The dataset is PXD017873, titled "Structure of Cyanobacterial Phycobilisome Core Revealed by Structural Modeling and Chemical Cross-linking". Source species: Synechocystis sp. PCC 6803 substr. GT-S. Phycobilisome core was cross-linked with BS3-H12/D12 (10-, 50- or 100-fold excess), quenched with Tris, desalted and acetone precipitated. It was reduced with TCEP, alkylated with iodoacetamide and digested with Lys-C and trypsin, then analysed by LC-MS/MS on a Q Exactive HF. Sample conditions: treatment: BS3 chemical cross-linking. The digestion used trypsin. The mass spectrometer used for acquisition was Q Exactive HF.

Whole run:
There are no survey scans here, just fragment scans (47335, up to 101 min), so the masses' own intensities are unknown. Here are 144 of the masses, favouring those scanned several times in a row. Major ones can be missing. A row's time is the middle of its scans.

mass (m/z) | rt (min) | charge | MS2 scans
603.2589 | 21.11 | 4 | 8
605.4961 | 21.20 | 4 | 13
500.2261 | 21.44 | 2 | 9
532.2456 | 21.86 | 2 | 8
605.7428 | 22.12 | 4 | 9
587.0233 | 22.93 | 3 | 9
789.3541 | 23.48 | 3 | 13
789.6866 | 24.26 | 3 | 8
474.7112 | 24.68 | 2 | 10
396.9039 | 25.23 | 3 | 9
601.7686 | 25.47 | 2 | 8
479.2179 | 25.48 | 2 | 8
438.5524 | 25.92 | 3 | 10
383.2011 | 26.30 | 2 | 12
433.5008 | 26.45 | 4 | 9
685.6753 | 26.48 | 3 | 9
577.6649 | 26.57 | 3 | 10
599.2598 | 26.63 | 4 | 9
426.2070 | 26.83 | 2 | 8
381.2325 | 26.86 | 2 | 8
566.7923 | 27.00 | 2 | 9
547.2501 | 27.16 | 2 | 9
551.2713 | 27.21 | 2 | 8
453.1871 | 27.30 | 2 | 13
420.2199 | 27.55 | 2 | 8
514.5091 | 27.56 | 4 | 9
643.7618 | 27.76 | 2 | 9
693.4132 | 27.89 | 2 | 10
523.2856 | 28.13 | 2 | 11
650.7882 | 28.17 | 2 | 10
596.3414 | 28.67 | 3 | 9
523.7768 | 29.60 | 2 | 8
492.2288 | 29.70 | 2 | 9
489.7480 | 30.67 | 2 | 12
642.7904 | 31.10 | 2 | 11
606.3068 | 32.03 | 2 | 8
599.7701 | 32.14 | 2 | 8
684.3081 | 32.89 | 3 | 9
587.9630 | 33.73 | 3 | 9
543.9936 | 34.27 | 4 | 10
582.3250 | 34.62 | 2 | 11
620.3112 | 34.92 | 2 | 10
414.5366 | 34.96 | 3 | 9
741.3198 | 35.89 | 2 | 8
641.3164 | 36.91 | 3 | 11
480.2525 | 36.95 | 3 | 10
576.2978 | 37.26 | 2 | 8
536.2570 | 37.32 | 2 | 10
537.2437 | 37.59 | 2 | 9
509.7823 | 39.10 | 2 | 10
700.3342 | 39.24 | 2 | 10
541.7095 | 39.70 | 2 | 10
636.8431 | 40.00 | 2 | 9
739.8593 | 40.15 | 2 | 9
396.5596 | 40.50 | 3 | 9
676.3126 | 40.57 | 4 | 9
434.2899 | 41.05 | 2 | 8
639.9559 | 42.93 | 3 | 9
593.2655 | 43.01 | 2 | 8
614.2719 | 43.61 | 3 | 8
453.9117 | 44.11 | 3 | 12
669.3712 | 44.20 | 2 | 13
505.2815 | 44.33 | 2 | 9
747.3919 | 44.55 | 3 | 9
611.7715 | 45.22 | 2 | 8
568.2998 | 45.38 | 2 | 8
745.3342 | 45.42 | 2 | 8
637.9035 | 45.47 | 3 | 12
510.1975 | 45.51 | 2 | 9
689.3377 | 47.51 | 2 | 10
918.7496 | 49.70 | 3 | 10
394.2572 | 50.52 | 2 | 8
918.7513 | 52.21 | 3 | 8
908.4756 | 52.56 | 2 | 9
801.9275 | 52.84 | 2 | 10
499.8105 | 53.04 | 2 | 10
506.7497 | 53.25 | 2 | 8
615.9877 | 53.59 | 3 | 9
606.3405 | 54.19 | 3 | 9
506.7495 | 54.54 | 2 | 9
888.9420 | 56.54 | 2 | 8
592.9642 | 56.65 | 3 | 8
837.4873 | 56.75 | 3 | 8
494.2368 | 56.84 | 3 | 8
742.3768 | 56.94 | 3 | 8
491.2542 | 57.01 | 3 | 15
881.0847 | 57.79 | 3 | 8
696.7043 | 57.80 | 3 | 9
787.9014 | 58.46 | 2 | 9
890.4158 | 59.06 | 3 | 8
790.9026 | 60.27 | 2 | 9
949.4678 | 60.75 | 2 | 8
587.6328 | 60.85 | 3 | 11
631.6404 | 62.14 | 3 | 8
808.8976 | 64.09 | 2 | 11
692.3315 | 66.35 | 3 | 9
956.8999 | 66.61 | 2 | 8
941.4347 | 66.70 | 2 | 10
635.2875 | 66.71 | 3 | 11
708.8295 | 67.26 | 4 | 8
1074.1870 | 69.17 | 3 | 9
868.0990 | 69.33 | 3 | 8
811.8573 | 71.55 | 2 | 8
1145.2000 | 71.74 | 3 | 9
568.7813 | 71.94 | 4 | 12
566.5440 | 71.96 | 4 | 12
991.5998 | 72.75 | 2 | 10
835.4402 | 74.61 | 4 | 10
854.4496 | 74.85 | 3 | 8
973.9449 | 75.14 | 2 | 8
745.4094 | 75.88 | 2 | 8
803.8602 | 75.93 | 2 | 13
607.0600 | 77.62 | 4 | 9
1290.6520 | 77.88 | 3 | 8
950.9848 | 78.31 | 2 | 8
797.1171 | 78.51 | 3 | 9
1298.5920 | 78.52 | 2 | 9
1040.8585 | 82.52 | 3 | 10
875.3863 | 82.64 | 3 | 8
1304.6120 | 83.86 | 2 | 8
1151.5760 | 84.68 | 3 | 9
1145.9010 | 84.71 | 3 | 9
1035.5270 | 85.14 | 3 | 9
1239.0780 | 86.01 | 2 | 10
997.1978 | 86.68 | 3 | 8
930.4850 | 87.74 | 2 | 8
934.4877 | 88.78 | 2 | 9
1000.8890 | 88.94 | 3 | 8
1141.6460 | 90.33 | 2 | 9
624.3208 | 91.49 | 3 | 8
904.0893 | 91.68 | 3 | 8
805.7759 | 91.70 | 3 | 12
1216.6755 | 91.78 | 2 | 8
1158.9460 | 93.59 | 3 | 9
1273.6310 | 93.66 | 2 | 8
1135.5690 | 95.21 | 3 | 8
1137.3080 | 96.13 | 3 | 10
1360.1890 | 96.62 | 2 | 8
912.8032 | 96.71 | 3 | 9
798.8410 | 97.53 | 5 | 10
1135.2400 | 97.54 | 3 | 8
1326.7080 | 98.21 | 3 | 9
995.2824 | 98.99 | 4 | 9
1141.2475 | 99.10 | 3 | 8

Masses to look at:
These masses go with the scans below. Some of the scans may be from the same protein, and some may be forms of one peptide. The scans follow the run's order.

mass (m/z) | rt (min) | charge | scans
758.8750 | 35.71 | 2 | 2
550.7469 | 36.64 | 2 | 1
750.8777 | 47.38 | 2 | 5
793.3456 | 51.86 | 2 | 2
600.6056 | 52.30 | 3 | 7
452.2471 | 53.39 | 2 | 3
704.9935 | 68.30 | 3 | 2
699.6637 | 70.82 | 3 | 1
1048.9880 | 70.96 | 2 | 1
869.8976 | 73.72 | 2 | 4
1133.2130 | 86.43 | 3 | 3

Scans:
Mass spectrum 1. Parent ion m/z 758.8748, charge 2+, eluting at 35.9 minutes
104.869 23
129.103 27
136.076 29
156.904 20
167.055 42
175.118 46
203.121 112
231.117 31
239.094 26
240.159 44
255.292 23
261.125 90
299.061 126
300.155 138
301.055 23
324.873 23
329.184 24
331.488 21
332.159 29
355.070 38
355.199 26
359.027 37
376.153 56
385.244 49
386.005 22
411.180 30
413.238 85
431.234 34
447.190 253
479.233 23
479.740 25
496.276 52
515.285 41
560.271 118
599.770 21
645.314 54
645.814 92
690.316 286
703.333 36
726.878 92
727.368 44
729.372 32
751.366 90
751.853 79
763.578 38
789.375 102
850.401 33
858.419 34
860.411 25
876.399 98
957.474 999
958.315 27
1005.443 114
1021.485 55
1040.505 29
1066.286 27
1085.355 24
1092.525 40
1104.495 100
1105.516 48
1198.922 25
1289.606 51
Candidate sequences:
1. IADLM[Oxidation]PAVGSDQQR | high, 99%
Source protein: Slr1855 protein (slr1855, P73606)
Assigned peaks:
y1 175.118
int. LM[Oxidation] 261.125
b3 300.155
int. DLM[Oxidation] 376.153
a4 385.244
b4 413.238
y3 431.234
int. ADLM[Oxidation] 447.190
y9^2+ 479.233
b5-CH4SO 496.276
b5 560.271
y6 690.316
precursor-CH4SO^2+ 726.878
y7 789.375
y8 860.411
y9 957.474
y10-CH4SO 1040.505
y10 1104.495

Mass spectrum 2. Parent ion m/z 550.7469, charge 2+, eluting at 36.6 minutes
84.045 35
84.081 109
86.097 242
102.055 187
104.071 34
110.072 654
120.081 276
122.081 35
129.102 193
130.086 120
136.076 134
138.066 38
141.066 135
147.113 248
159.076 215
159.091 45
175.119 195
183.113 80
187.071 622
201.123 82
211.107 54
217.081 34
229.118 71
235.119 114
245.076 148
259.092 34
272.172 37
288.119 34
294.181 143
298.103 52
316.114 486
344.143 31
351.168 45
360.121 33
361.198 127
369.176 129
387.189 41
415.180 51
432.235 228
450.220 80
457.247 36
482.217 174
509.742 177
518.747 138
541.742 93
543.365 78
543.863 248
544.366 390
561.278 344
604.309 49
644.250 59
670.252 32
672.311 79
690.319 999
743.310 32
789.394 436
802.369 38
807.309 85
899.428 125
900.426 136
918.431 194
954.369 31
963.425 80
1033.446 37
Candidate sequences:
1. HPM[Oxidation]DFYFK | high, 99%
Source protein: Slr1855 protein (slr1855, P73606)
Assigned peaks:
imm K-NH3 84.081
imm H 110.072
imm F 120.081
y1-H2O 129.102
y1-NH3 130.086
imm Y 136.076
y1 147.113
b2 235.119
y2 294.181
y5-H2O^2+ 351.168
int. PM[Oxidation]D 360.121
y7-CH4SO^2+ 450.220
y3 457.247
y7^2+ 482.217
precursor-CH4SO^2+ 518.747
precursor-H2O^2+ 541.742
y4 604.309
b5 644.250
int. PM[Oxidation]DFY 670.252
b6-CH4SO 743.310
b6 807.309
y7-CH4SO 899.428
y7-CH4SO M+1 900.426
b7 954.369
y7 963.425

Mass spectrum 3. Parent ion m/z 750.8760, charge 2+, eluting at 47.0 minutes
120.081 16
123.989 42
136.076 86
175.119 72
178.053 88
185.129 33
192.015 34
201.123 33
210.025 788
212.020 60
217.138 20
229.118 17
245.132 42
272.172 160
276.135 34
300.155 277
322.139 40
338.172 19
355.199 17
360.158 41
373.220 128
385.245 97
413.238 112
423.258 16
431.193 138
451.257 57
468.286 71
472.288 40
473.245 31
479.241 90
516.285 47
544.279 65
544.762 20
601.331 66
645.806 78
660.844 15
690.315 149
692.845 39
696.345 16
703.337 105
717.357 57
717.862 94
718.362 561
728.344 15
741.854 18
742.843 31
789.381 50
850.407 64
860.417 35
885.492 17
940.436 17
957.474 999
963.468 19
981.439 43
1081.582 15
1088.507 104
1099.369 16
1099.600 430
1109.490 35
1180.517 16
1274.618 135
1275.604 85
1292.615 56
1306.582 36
Compared with scan 1, this peptide measures about 16.00 Da lighter. The peaks in common include that scan's b3, b4, y1, y6, y7, y8, y9 and y9^2+. Shifted by that mass: that scan's b5 to 544.279, y10 to 1088.507.
Candidate sequences:
1. IADLMPAVGSDQQR | high, 99%
Source protein: Slr1855 protein (slr1855, P73606)
Assigned peaks:
y1 175.119
b2 185.129
b3 300.155
int. DLM 360.158
a4 385.245
b4 413.238
int. ADLM 431.193
y9^2+ 479.241
a5 516.285
b5 544.279
y10^2+ 544.762
y6 690.315
y7 789.381
y8 860.417
y9-NH3 940.436
y9 957.474
y10 1088.507

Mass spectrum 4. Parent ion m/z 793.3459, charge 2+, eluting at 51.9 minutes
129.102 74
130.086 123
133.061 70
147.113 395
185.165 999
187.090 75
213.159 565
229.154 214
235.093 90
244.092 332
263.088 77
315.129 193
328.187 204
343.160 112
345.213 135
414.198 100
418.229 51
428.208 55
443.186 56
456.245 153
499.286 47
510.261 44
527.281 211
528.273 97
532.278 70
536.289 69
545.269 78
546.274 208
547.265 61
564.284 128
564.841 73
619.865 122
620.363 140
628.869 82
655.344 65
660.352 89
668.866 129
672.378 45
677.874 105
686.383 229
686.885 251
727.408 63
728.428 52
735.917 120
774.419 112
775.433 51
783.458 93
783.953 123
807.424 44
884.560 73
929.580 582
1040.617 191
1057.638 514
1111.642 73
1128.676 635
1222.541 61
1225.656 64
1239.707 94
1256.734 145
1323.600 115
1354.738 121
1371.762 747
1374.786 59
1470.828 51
Candidate sequences:
1. MMTGDDQFLEAAEK | fairly high, 90%
Source protein: Slr1855 protein (slr1855, P73606)
Assigned peaks:
y1-H2O 129.102
y1-NH3 130.086
y1 147.113
a2 235.093
b2 263.088
y4 418.229
y5 547.265
y6 660.352
y7 807.424
y11 1222.541
y12 1323.600

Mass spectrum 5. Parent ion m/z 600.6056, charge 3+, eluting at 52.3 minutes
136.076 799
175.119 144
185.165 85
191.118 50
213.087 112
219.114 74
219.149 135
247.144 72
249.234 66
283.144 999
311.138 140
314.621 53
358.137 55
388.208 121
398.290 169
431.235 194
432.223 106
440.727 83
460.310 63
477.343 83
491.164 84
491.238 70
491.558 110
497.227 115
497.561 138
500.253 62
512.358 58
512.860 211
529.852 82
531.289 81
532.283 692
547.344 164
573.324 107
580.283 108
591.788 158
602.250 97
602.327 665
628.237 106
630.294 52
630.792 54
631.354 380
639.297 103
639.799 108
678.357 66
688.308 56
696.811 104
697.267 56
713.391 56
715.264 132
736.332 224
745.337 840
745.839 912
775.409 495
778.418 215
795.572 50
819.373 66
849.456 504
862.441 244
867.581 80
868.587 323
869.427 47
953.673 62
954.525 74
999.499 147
Candidate sequences:
1. YFPDYDHSPFVQER | high, 99%
Source protein: Slr1855 protein (slr1855, P73606)
Assigned peaks:
imm Y 136.076
y1 175.119
a2 283.144
b2 311.138
y6^2+ 388.208
y3 432.223
y12^3+ 497.227
y12^3+ M+1 497.561
y8^2+ 500.253
y4 531.289
int. PDYDH 628.237
y10-H2O^2+ 630.294
y10-H2O^2+ M+1 630.792
y10^2+ 639.297
y10^2+ M+1 639.799
y5 678.357
y11^2+ 696.811
int. PDYDHS 715.264
y12-H2O^2+ 736.332
y12^2+ 745.337
y12^2+ M+1 745.839
y6 775.409
y7 862.441
y8 999.499

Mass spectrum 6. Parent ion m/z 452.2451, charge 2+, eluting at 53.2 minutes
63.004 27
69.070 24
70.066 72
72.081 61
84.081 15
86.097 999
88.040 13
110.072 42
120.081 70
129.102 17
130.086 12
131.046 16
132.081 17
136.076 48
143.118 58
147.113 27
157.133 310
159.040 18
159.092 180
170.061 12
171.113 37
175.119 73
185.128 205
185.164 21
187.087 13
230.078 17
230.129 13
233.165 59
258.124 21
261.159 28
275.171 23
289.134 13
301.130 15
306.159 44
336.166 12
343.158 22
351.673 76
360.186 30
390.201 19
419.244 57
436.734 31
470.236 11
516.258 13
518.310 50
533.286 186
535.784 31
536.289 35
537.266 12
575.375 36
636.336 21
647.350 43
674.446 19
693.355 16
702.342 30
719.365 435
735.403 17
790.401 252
Candidate sequences:
1. IAWNLMR | high, 99%
Source protein: Slr1855 protein (slr1855, P73606)
Assigned peaks:
imm L/I 86.097
a2 157.133
imm W 159.092
y1 175.119
b2 185.128
int. AW-CO 230.129
int. AW 258.124
y2-NH3 289.134
int. WN 301.130
y2 306.159
y5-NH3^2+ 351.673
y5^2+ 360.186
y3 419.244
y4-NH3 516.258
y4 533.286
y5-NH3 702.342
y5 719.365
y6 790.401

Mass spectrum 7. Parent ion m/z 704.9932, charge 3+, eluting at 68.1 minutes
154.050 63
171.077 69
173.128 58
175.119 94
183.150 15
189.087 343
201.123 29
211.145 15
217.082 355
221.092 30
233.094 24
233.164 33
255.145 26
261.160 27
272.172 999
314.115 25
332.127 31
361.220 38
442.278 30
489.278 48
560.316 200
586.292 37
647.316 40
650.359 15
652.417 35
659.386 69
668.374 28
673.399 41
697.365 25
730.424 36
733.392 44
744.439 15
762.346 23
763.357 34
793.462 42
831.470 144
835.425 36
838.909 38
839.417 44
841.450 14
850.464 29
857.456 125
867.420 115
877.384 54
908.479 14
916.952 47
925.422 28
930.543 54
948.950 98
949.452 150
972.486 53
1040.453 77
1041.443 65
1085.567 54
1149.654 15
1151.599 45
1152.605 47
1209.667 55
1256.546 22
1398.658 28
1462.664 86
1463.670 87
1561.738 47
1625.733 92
Candidate sequences:
1. SEYGGYFSHLDPLM[Oxidation]LDPR | high, 99%
Source protein: Slr1855 protein (slr1855, P73606)
Assigned peaks:
y1 175.119
int. PL-CO 183.150
a2 189.087
int. PL 211.145
b2 217.082
int. YG 221.092
y2-NH3 255.145
y2 272.172
int. PLM[Oxidation]LD 586.292
y5 647.316
y7-CH4SO 793.462
y15-CH4SO^2+ 835.425
y14^2+ 838.909
y14^2+ M+1 839.417
y7 857.456
y15^2+ 867.420
y8-CH4SO 908.479
y16-CH4SO^2+ 916.952
y16^2+ 948.950
y16^2+ M+1 949.452
y8 972.486
y9 1085.567

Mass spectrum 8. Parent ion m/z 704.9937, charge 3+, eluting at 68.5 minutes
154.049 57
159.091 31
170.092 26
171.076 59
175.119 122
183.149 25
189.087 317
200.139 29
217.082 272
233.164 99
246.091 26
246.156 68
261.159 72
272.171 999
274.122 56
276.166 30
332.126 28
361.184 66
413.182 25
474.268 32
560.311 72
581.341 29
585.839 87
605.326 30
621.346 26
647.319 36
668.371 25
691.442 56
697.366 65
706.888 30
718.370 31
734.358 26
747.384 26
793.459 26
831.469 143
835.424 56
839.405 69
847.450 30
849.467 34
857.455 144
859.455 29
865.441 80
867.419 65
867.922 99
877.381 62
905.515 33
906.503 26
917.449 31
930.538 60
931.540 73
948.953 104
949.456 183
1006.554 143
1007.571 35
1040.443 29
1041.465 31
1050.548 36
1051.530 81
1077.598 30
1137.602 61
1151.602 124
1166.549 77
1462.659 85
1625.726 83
The same precursor as scan 7 and at about the same time. Recurring here: scan 7's b2, y1, y2, y5, y7, y15^2+ and y16^2+.
Candidate sequences:
1. SEYGGYFSHLDPLM[Oxidation]LDPR | fairly high, 90%
Source protein: Slr1855 protein (slr1855, P73606)
Assigned peaks:
y1 175.119
a2 189.087
b2 217.082
y2 272.171
y5 647.319
y7-CH4SO 793.459
y15-CH4SO^2+ 835.424
y7 857.455
y15^2+ 867.419
y15^2+ M+1 867.922
y16^2+ 948.953
y16^2+ M+1 949.456

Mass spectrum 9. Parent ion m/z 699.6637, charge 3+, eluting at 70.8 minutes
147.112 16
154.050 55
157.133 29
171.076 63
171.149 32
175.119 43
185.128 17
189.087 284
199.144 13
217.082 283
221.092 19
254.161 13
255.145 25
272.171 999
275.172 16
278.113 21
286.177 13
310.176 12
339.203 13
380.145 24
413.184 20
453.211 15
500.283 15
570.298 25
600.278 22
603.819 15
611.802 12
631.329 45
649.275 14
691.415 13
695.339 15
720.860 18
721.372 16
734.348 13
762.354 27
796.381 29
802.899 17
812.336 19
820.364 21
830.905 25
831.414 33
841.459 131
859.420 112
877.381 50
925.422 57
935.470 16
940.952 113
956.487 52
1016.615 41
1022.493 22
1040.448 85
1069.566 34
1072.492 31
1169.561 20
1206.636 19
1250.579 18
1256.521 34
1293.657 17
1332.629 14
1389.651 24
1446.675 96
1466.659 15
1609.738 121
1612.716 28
Relative to scan 7, the neutral mass is about 15.99 Da lighter. The peaks in common include scan 7's b2, y1 and y2. Shifted by that mass, divided by the ion's charge: scan 7's y5 to 631.329, y7 to 841.459, y8 to 956.487, y9 to 1069.566, y14^2+ to 830.905.
Candidate sequences:
1. SEYGGYFSHLDPLMLDPR | high, 99%
Source protein: Slr1855 protein (slr1855, P73606)
Assigned peaks:
y1 175.119
a2 189.087
b2 217.082
int. YG 221.092
y2-H2O 254.161
y2-NH3 255.145
y2 272.171
int. YGG 278.113
b3 380.145
int. SHLD 453.211
y4 500.283
int. PLMLD 570.298
y10^2+ 603.819
y5 631.329
y14^2+ 830.905
y7 841.459
y15^2+ 859.420
y16^2+ 940.952
y8 956.487
y9 1069.566
y10 1206.636
b11 1256.521
y11 1293.657
b13 1466.659

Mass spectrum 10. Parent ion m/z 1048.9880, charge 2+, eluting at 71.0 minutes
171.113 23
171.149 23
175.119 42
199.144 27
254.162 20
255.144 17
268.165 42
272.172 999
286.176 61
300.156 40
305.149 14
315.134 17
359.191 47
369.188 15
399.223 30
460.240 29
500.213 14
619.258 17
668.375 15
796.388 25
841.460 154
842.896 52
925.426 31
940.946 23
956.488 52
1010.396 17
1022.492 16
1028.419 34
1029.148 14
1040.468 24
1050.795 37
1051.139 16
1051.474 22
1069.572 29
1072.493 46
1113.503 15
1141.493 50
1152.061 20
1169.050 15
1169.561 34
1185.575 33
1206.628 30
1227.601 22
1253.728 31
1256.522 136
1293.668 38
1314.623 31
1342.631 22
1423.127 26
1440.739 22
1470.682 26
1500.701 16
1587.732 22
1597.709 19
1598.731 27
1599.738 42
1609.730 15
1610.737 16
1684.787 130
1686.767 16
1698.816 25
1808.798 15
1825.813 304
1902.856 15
The same neutral mass as scan 9, at another charge and at about the same time. The peaks in common include that scan's y1, y2, y7, y8, y9, y10, y11 and y16^2+.
Candidate sequences:
1. SEYGGYFSHLDPLMLDPR | high, 99%
Source protein: Slr1855 protein (slr1855, P73606)
Assigned peaks:
y1 175.119
y2-H2O 254.162
y2-NH3 255.144
y2 272.172
y3-H2O 369.188
y7 841.460
y16^2+ 940.946
y8 956.488
b9-H2O 1010.396
b9 1028.419
precursor-NH3^2+ 1040.468
y9 1069.572
a10 1113.503
b10 1141.493
y10 1206.628
b11 1256.522
y11 1293.668
y12 1440.739
b14 1597.709
b16 1825.813

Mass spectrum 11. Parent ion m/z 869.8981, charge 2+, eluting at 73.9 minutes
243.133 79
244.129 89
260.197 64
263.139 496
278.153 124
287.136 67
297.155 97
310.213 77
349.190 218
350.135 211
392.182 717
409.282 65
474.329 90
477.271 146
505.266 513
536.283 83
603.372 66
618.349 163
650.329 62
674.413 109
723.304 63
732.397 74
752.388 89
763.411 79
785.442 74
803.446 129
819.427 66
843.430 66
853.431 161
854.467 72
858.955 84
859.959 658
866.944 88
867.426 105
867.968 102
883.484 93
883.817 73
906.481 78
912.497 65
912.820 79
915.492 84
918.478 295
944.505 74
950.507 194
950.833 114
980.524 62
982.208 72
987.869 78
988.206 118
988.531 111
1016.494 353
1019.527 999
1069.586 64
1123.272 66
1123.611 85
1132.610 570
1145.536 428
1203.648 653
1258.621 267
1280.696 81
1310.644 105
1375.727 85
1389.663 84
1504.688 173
Candidate sequences:
1. YADMLEYTFDTIEK | high, 99%
Source protein: Slr1855 protein (slr1855, P73606)
Assigned peaks:
b3 350.135
b6 723.304
y6 752.388
y7 853.431
y8 1016.494
y9 1145.536
y10 1258.621
y11 1389.663
y12 1504.688

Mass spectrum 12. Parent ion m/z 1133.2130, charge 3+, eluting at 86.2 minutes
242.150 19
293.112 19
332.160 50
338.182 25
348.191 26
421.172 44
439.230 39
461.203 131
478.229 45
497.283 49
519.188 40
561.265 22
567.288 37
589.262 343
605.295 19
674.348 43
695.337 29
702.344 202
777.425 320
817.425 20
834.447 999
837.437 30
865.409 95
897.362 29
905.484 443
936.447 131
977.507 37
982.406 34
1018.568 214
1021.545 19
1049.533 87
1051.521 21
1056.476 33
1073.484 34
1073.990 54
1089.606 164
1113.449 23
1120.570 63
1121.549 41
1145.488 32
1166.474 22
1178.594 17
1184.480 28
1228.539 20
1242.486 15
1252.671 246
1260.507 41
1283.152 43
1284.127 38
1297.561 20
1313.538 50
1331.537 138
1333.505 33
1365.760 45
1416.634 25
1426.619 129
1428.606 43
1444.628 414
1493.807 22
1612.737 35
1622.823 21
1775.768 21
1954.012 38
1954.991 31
Candidate sequences:
1. IFASEFGDDYDAIPAYEQIYALAGPIQTYR | high, 99%
Source protein: Slr1855 protein (slr1855, P73606)
Assigned peaks:
int. QI 242.150
int. YE 293.112
int. PAY 332.160
y2 338.182
int. IYA 348.191
int. YEQ 421.172
y3 439.230
int. PAYE 461.203
y4 567.288
int. PAYEQ 589.262
b6 695.337
int. PAYEQI 702.344
y6 777.425
y7-NH3 817.425
y7 834.447
y8 905.484
y17^2+ 977.507
b9 982.406
y9 1018.568
y10 1089.606
b10 1145.488
b11-H2O 1242.486
y11 1252.671
b11 1260.507
b12-H2O 1313.538
b12 1331.537
y12 1365.760
a13 1416.634
b13-H2O 1426.619
b13 1444.628
y13 1493.807
b16 1775.768
y17 1954.012

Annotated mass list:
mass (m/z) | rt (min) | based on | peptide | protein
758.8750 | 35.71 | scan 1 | IADLM[Oxidation]PAVGSDQQR | Slr1855 protein (P73606)
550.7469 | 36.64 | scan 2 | HPM[Oxidation]DFYFK | Slr1855 protein (P73606)
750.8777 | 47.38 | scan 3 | IADLMPAVGSDQQR | Slr1855 protein (P73606)
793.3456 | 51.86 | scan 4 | MMTGDDQFLEAAEK | Slr1855 protein (P73606)
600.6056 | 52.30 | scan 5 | YFPDYDHSPFVQER | Slr1855 protein (P73606)
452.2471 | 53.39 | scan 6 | IAWNLMR | Slr1855 protein (P73606)
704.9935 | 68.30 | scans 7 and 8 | SEYGGYFSHLDPLM[Oxidation]LDPR | Slr1855 protein (P73606)
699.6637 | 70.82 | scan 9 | SEYGGYFSHLDPLMLDPR | Slr1855 protein (P73606)
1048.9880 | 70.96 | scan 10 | SEYGGYFSHLDPLMLDPR | Slr1855 protein (P73606)
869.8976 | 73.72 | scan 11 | YADMLEYTFDTIEK | Slr1855 protein (P73606)
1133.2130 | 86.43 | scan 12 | IFASEFGDDYDAIPAYEQIYALAGPIQTYR | Slr1855 protein (P73606)

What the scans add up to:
- Scans 1, 2, 3, 4, 5, 6, 7, 8, 9, 10, 11 and 12: 8 peptides of Slr1855 protein (slr1855, P73606). These scans cover residues 170-183, 218-247, 273-290, 326-353, 379-385, 402-415 and 536-543 of its 607 residues.